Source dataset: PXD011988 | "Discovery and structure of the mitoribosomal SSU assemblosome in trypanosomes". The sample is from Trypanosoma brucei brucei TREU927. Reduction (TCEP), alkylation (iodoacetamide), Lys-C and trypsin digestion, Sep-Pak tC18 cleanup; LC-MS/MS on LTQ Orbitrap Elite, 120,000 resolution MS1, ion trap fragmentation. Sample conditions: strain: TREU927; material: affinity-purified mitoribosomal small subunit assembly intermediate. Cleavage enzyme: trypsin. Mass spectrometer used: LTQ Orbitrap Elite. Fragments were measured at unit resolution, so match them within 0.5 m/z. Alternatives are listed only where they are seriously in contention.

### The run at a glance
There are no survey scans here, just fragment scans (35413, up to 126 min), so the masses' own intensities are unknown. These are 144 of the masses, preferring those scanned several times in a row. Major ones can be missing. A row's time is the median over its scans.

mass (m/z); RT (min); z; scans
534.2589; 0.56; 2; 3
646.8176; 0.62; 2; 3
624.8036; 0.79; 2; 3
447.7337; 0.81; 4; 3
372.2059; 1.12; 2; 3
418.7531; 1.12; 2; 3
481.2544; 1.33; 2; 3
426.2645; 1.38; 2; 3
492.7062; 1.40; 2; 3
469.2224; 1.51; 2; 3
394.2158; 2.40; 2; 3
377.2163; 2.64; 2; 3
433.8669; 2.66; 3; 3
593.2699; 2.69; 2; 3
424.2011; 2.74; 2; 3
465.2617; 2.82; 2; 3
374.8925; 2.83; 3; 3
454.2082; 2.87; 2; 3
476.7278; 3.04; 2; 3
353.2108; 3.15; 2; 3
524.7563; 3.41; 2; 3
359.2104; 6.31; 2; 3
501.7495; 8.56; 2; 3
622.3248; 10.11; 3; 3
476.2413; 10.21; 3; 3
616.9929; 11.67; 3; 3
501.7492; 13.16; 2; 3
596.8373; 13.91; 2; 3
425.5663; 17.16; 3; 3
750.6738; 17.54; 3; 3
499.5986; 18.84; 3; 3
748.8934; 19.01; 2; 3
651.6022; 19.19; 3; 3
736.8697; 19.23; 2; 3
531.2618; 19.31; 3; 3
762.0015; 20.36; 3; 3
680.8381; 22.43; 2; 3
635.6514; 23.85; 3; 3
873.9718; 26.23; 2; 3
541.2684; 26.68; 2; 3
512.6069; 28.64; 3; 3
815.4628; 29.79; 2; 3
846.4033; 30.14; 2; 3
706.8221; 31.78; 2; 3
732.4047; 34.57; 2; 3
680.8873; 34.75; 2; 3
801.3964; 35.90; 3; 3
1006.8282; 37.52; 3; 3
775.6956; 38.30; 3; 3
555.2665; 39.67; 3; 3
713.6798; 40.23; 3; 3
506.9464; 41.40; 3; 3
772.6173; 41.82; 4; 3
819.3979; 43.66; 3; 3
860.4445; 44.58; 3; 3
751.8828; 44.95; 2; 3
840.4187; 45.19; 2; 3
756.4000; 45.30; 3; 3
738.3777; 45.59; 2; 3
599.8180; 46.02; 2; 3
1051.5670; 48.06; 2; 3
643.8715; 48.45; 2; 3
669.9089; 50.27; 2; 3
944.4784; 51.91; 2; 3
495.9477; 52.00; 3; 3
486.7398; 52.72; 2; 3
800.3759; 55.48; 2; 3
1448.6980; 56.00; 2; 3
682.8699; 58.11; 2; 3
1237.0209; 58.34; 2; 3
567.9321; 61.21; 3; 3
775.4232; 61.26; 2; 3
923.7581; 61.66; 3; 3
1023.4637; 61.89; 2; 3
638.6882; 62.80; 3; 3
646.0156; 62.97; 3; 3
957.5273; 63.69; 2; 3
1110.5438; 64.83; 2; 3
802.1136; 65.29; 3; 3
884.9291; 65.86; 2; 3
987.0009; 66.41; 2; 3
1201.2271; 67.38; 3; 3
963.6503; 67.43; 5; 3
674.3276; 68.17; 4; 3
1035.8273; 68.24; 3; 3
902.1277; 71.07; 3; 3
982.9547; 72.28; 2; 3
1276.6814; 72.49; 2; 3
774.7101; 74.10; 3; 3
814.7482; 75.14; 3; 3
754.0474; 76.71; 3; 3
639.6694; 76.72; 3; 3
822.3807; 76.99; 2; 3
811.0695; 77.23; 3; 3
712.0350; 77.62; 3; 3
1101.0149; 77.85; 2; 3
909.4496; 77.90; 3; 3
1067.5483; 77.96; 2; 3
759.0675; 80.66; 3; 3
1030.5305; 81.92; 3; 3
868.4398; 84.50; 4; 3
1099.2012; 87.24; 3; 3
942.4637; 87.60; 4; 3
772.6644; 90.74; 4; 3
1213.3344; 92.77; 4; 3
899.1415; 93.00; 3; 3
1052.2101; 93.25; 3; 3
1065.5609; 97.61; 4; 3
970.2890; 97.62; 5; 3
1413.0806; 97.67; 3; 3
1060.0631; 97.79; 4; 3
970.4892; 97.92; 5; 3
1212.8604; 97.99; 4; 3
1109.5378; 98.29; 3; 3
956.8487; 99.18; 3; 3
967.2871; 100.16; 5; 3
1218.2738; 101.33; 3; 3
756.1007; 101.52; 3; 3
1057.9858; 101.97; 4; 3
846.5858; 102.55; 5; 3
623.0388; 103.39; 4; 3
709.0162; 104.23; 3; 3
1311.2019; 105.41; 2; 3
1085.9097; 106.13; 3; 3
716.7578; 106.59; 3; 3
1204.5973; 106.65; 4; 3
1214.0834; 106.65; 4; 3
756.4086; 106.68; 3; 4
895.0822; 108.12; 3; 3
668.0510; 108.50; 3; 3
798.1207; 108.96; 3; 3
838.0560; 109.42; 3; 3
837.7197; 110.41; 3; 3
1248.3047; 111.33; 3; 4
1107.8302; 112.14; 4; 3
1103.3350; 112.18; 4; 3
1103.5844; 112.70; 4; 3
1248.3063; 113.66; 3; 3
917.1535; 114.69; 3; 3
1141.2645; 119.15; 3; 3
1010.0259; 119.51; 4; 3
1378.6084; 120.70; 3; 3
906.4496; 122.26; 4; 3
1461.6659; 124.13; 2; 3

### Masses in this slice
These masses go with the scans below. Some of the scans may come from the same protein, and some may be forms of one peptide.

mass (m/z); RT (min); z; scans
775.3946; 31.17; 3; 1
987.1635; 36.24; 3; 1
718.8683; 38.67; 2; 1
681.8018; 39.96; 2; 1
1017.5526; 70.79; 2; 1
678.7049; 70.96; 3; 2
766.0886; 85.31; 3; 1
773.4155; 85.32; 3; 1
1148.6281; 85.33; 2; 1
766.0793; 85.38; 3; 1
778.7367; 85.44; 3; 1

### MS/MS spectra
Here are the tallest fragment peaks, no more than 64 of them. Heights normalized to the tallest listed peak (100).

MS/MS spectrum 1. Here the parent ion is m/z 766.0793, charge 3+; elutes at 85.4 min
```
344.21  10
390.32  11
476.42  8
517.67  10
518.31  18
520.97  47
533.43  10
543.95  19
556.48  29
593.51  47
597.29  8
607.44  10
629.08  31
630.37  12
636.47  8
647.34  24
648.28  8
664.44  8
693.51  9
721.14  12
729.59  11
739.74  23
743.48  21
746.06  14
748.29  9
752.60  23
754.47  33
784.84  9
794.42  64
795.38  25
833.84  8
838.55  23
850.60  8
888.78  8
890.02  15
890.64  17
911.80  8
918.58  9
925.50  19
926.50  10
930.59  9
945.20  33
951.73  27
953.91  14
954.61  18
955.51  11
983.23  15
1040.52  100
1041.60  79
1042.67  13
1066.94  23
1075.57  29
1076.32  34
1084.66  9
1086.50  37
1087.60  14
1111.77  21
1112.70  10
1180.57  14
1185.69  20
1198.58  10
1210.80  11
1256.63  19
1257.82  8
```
Peak labels:
- y(9), 1040.52
- b(11)++, 593.51
- y(9)++, 520.97
- b(10), 1086.50
- b(12)++, 629.08
- y(10)++, 556.48
- b(20)++, 1075.57
- y(10), 1111.77
- b(11), 1185.69
- b(10)++, 543.95
- b(12), 1256.63
- y(8)-H2O, 925.50
- b(18)++, 954.61
- b(17)++, 890.64
- b(10) iso1, 1087.60
- y(5), 630.37
- y(11), 1210.80
- y(6), 729.59
- y(8)-H2O iso1, 926.50
- y(10) iso1, 1112.70
- b(3), 344.21
- b(8), 930.59
- b(16)++, 833.84
- b(12) iso1, 1257.82
Possible sequences: {"TLEWSEALGVVAPDVVIQLEK": 0.90}

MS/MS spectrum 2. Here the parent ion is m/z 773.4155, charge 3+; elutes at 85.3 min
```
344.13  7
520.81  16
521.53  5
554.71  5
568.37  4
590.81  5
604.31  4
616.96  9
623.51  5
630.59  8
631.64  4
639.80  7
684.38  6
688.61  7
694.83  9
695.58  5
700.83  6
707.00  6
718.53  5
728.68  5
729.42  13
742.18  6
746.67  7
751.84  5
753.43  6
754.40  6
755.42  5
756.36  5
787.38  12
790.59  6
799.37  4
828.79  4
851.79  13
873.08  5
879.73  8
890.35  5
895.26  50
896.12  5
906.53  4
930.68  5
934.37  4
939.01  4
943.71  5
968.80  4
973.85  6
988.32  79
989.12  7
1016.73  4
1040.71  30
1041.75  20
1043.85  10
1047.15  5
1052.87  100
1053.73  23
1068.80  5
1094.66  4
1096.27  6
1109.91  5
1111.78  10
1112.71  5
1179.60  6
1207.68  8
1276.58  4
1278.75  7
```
Peak labels: -
Possible sequences: not identified

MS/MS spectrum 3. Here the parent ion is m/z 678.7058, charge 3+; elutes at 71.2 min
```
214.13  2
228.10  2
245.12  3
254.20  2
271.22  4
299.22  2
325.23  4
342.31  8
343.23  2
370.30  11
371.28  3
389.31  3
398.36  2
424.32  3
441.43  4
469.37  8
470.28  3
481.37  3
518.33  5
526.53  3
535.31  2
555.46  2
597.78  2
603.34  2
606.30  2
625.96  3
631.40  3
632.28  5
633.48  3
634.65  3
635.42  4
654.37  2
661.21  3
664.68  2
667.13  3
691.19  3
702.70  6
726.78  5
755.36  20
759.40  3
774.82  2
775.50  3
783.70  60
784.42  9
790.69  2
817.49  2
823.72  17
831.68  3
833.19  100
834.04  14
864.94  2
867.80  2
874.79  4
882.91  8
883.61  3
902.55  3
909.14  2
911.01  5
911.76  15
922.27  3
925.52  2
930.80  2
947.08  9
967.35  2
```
Peak labels:
- y(16)++, 833.19
- y(15)++, 783.70
- y(14)++, 755.36
- b(18)++, 823.72
- b(5), 370.30
- b(6), 469.37
- y(4), 518.33
- b(6) iso1, 470.28
- y(7), 831.68
- y(3), 389.31
- b(3), 214.13
Possible sequences: {"AAAGVVGGAIVHAEEALETLR": 0.99}

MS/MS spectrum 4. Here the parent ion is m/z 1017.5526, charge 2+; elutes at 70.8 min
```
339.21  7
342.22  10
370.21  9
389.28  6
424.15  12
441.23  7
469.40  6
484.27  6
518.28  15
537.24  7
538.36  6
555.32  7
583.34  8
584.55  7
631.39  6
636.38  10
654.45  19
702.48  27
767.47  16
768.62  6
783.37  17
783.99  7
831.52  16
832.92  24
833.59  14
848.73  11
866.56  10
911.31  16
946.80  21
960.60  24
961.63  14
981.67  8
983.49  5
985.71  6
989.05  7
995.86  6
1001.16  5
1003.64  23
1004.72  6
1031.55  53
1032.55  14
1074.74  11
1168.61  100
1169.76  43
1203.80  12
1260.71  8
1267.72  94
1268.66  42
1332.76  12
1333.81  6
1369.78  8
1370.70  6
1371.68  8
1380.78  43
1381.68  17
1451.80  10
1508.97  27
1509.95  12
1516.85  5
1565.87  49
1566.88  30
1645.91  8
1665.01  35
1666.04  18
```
Same neutral mass as scan 3, in a different charge state and at about the same time. Recurring here: that scan's b(5), b(6), y(3), y(4), y(7), y(15)++ and y(16)++.
Peak labels:
- y(10), 1168.61
- y(11), 1267.72
- y(9), 1031.55
- y(15), 1565.87
- y(10) iso1, 1169.76
- y(12), 1380.78
- y(11) iso1, 1268.66
- y(16), 1665.01
- y(15) iso1, 1566.88
- y(6), 702.48
- y(14), 1508.97
- y(16)++, 832.92
- y(8), 960.60
- b(12), 1003.64
- y(19)++, 946.80
- b(9), 654.45
- y(16) iso1, 1666.04
- y(12) iso1, 1381.68
- y(15)++, 783.37
- y(18)++, 911.31
- b(10), 767.47
- y(7), 831.52
- y(4), 518.28
- y(8) iso1, 961.63
- y(9) iso1, 1032.55
- y(14) iso1, 1509.95
- b(14), 1203.80
- b(15), 1332.76
- b(13), 1074.74
- b(9)-H2O, 636.38
- b(11), 866.56
- a(5), 342.22
- y(13), 1451.80
- b(5), 370.21
- b(18), 1645.91
- b(8), 583.34
- a(8), 555.32
- a(6), 441.23
- b(12) iso1, 1004.72
- b(6), 469.40
- y(5), 631.39
- b(15) iso1, 1333.81
- y(3), 389.28
- b(10) iso1, 768.62
- b(12)-H2O, 985.71
- b(17), 1516.85
Possible sequences: {"AAAGVVGGAIVHAEEALETLR": 0.99}

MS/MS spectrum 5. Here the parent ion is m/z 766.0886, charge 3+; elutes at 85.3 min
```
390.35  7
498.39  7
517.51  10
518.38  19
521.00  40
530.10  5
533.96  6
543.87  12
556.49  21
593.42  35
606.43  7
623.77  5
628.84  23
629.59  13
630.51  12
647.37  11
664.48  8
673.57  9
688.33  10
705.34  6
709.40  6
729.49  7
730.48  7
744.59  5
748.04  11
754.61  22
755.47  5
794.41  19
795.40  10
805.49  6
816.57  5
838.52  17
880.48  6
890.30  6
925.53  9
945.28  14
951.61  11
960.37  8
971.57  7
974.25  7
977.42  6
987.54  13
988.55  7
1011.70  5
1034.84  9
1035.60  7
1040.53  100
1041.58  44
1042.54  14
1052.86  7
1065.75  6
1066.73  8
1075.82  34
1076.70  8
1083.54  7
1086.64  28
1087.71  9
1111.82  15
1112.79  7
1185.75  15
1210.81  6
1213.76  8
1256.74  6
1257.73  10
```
Same precursor as scan 1 and at about the same time. Shared peaks include that scan's b(20)++, y(5), y(6), y(9), y(9)++, y(10), y(10)++ and y(11).
Peak labels:
- y(9), 1040.53
- y(9) iso1, 1041.58
- y(9)++, 521.00
- b(11)++, 593.42
- b(20)++, 1075.82
- b(10), 1086.64
- b(12)++, 628.84
- y(10)++, 556.49
- y(10), 1111.82
- b(11), 1185.75
- b(9), 987.54
- y(5), 630.51
- b(10)++, 543.87
- y(4), 517.51
- y(8)-H2O, 925.53
- b(10) iso1, 1087.71
- b(20)-H2O++, 1066.73
- y(6), 729.49
- y(10) iso1, 1112.79
- b(9) iso1, 988.55
- y(11), 1210.81
- b(12), 1256.74
Possible sequences: {"TLEWSEALGVVAPDVVIQLEK": 0.99}

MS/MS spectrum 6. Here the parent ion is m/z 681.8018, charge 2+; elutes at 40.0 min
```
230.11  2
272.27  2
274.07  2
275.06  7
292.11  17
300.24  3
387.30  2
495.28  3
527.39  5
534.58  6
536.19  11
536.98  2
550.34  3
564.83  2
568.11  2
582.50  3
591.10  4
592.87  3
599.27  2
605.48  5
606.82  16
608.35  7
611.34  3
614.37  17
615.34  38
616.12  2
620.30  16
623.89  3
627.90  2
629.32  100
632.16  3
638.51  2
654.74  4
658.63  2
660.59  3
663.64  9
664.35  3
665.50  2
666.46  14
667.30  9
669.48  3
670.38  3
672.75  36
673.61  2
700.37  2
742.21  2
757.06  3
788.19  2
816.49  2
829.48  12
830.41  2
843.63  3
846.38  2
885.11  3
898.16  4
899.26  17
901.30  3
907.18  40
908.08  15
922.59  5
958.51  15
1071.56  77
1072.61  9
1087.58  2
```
Peak labels:
- b(11)++ or y(11)-H2O++, 629.32
- b(10), 1071.56
- precursor-H2O++, 672.75
- y(7), 899.26
- y(2), 292.11
- b(9), 958.51
- b(8), 829.48
- b(10) iso1, 1072.61
- y(5), 663.64
- y(11)++, 638.51
- y(3)-H2O, 387.30
- b(8) iso1, 830.41
- b(7), 700.37
Possible sequences: {"SGMSTHVEELWS": 0.99}

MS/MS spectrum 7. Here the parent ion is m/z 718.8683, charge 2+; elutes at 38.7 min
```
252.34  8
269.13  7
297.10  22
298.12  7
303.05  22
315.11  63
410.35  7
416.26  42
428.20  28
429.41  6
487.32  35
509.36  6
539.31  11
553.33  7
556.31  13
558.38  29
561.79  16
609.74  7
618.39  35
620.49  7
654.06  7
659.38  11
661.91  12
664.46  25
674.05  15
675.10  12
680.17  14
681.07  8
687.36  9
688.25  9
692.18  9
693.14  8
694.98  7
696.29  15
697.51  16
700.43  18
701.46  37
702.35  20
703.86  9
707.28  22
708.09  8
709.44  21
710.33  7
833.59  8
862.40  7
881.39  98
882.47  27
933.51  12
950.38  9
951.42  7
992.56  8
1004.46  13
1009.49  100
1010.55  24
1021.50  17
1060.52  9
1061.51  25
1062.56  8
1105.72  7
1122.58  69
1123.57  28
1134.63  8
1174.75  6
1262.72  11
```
Peak labels:
- y(8), 1009.49
- y(7), 881.39
- y(9), 1122.58
- b(3), 315.11
- y(3), 416.26
- b(6)-H2O, 701.46
- y(4), 487.32
- y(10)++, 618.39
- y(5), 558.38
- y(9) iso1, 1123.57
- b(4), 428.20
- y(7) iso1, 882.47
- y(8) iso1, 1010.55
- b(3)-H2O, 297.10
- y(2), 303.05
- b(9), 1021.50
- y(9)++, 561.79
- b(9)-NH3, 1004.46
- b(5), 556.31
- b(8)-NH3, 933.51
- y(11)++, 661.91
- b(11), 1262.72
- b(5)-NH3, 539.31
- b(8), 950.38
- b(10), 1134.63
- b(7)-NH3, 862.40
- b(4)-H2O, 410.35
Possible sequences: {"NSILQYC(cam)AALQR": 0.99}

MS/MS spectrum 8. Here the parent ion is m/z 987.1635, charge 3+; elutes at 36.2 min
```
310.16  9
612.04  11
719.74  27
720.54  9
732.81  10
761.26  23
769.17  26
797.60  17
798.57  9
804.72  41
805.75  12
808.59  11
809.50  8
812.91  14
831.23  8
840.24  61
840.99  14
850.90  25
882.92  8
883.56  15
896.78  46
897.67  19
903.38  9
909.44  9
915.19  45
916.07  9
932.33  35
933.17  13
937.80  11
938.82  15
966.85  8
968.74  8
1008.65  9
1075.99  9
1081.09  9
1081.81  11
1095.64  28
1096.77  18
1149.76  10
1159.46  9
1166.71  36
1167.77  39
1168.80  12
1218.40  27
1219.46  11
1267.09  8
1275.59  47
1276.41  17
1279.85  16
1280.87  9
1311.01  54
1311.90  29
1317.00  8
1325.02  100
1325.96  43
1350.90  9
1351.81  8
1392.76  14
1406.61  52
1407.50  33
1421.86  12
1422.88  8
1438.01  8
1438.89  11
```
Peak labels:
- b(26)++, 1325.02
- b(17)++, 840.24
- b(27)++, 1406.61
- b(25)++, 1275.59
- b(18)++, 896.78
- y(25)+++, 915.19
- b(16)++, 804.72
- y(10), 1166.71
- y(9), 1095.64
- y(14)++, 761.26
- y(9) iso1, 1096.77
- y(11), 1279.85
- y(13), 1421.86
- y(6), 808.59
- b(14), 1438.89
- y(7), 937.80
- y(11) iso1, 1280.87
- y(2), 310.16
- y(21)++, 1159.46
- y(12), 1350.90
- y(20)++, 1081.09
- b(22)++, 1075.99
- y(8), 1008.65
- y(13) iso1, 1422.88
- y(12) iso1, 1351.81
- b(20)-H2O++, 966.85
Possible sequences: {"SGAPTQ(deam)VRPGHSFDVAALASAERENVYK with an M+1 precursor": 0.85}

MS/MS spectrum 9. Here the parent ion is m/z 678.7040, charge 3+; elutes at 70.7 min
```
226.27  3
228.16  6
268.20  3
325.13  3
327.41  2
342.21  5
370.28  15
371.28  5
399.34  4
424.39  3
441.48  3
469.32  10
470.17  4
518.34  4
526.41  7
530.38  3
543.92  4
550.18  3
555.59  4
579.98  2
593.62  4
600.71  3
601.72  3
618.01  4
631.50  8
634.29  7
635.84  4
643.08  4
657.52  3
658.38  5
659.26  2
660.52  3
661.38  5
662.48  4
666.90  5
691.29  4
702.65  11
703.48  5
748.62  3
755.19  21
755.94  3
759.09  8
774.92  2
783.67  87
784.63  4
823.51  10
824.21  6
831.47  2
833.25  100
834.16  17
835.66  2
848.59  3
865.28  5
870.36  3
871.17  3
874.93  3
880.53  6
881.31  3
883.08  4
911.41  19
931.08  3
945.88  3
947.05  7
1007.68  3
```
The same neutral mass as scan 4, at another charge and at about the same time. Shared peaks include scan 4's b(5), b(6), y(4), y(5), y(7), y(15)++, y(16)++ and y(18)++.
Peak labels:
- y(16)++, 833.25
- y(15)++, 783.67
- y(14)++, 755.19
- y(18)++, 911.41
- b(5), 370.28
- b(16)++ or y(6), 702.65
- b(18)++, 823.51
- b(6), 469.32
- b(17)++, 759.09
- y(5), 631.50
- b(7), 526.41
- b(15)++, 666.90
- y(4), 518.34
- b(6) iso1, 470.17
- b(11)-H2O, 848.59
- y(7), 831.47
Possible sequences: {"AAAGVVGGAIVHAEEALETLR": 0.99}

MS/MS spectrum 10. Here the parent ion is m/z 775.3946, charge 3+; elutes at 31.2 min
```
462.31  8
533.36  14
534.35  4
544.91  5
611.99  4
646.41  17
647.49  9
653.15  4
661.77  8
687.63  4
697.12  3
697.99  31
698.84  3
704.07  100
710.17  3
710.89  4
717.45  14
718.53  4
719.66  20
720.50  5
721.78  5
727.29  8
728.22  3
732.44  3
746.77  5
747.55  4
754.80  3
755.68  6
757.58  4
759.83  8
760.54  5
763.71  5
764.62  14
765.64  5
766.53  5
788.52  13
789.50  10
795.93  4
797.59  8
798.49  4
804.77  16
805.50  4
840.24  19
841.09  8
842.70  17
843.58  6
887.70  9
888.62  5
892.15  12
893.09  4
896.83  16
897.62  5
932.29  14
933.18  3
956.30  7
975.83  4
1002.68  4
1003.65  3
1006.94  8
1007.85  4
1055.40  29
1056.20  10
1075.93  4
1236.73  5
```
Peak labels:
- y(20)+++, 704.07
- y(20)-H2O+++, 697.99
- y(20)++, 1055.40
- b(14)++, 719.66
- b(17)++, 840.24
- y(6), 646.41
- y(16)++, 842.70
- b(18)++, 896.83
- b(16)++, 804.77
- y(7), 717.45
- y(15)++, 764.62
- b(19)++, 932.29
- y(5), 533.36
- y(8), 788.52
- y(17)++, 892.15
- y(6) iso1, 647.49
- y(9) or b(18)-H2O++, 887.70
- y(4), 462.31
- b(8), 797.59
- b(11)++, 544.91
- y(12), 1236.73
- y(10), 1002.68
- y(5) iso1, 534.35
- b(8) iso1, 798.49
- y(7) iso1, 718.53
- y(10) iso1, 1003.65
Possible sequences: {"SGAPTQVRPGHSFDVAALASAER": 0.99}

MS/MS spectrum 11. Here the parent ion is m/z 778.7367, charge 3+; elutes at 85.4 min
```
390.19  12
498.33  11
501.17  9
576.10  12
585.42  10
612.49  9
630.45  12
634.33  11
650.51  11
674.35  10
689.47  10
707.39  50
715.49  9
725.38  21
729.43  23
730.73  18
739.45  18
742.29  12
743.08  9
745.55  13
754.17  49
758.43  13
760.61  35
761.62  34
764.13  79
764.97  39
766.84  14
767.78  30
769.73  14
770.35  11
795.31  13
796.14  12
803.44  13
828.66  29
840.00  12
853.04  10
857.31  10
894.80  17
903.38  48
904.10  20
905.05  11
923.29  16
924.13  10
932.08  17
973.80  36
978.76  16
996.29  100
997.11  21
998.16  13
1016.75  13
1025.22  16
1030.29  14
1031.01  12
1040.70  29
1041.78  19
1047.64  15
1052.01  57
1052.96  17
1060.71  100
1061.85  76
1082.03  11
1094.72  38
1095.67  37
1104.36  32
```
Peak labels:
- y(19)++, 1060.71
- y(18)++, 996.29
- b(14)++, 754.17
- y(17)++, 903.38
- b(20)++, 1094.72
- b(18)++, 973.80
- y(7), 828.66
- y(9), 1040.70
- y(6), 729.43
- y(9) iso1, 1041.78
- b(19)++, 1030.29
- b(15)++, 803.44
- y(5), 630.45
- b(16)++, 853.04
- b(11)++ or y(5)-H2O, 612.49
Possible sequences: {"TLEWSEALGVVAPDVVIQLEK plus a potassium ion in place of a proton (+37.956 Da), site not determined": 0.40}

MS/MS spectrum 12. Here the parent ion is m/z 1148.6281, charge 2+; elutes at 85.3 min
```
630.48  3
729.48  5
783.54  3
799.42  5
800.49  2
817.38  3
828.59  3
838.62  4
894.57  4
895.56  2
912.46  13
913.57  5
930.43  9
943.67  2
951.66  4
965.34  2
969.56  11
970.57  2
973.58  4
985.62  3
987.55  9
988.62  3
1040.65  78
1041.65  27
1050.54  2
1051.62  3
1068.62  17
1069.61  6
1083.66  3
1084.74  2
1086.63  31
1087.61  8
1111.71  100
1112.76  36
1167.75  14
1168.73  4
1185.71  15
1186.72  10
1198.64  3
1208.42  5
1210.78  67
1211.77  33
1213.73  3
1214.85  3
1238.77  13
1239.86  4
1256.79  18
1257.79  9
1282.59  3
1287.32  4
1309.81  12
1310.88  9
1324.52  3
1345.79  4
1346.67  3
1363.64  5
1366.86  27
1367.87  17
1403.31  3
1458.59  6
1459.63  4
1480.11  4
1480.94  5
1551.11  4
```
Same neutral mass as scan 5, at another charge and at about the same time. Shared peaks include scan 5's b(10), b(11), b(12), y(5), y(6), y(9), y(10) and y(11).
Peak labels:
- y(10), 1111.71
- y(9), 1040.65
- y(11), 1210.78
- y(10) iso1, 1112.76
- y(11) iso1, 1211.77
- b(10), 1086.63
- y(13), 1366.86
- b(12), 1256.79
- y(13) iso1, 1367.87
- b(10)-H2O, 1068.62
- b(11), 1185.71
- b(11)-H2O, 1167.75
- b(12)-H2O, 1238.77
- b(8)-H2O, 912.46
- y(12), 1309.81
- b(9)-H2O, 969.56
- b(11) iso1, 1186.72
- b(12) iso1, 1257.79
- b(8), 930.43
- y(12) iso1, 1310.88
- b(9), 987.55
- b(10) iso1, 1087.61
- b(10)-H2O iso1, 1069.61
- b(8)-H2O iso1, 913.57
- y(6), 729.48
- b(7)-H2O, 799.42
- b(11)-H2O iso1, 1168.73
- b(12)-H2O iso1, 1239.86
- y(15), 1551.11
- b(7), 817.38
- b(9) iso1, 988.62
- y(5), 630.48
- y(7), 828.59
- b(7)-H2O iso1, 800.49
- y(8), 943.67
- b(9)-H2O iso1, 970.57
Possible sequences: {"TLEWSEALGVVAPDVVIQLEK": 0.99}

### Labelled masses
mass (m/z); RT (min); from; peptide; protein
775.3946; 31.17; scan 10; SGAPTQVRPGHSFDVAALASAER; Uncharacterized protein (Q38E61)
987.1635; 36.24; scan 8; SGAPTQ(deam)VRPGHSFDVAALASAERENVYK with an M+1 precursor; Uncharacterized protein (Q38E61)
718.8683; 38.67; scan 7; NSILQYC(cam)AALQR; Uncharacterized protein (Q38E61)
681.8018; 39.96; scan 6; SGMSTHVEELWS; Uncharacterized protein (Q38E61)
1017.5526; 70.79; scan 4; AAAGVVGGAIVHAEEALETLR; Uncharacterized protein (Q38E61)
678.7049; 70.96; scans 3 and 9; AAAGVVGGAIVHAEEALETLR; Uncharacterized protein (Q38E61)
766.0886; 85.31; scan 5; TLEWSEALGVVAPDVVIQLEK; Uncharacterized protein (Q38E61)
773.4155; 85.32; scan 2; unlabelled; -
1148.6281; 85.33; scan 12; TLEWSEALGVVAPDVVIQLEK; Uncharacterized protein (Q38E61)
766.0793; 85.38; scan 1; TLEWSEALGVVAPDVVIQLEK; Uncharacterized protein (Q38E61)
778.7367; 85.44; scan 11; TLEWSEALGVVAPDVVIQLEK with a potassium ion in place of a proton (+37.956 Da); the site is not settled (only a guess); Uncharacterized protein (Q38E61), if the peptide is right

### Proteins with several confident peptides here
- Scans 1, 3, 4, 5, 6, 7, 8, 9, 10 and 12: 6 peptides of Uncharacterized protein (Tb09.211.0950, Q38E61). These scans cover residues 832-852 and 894-966 of its 966 residues. Scan 11 may belong here too.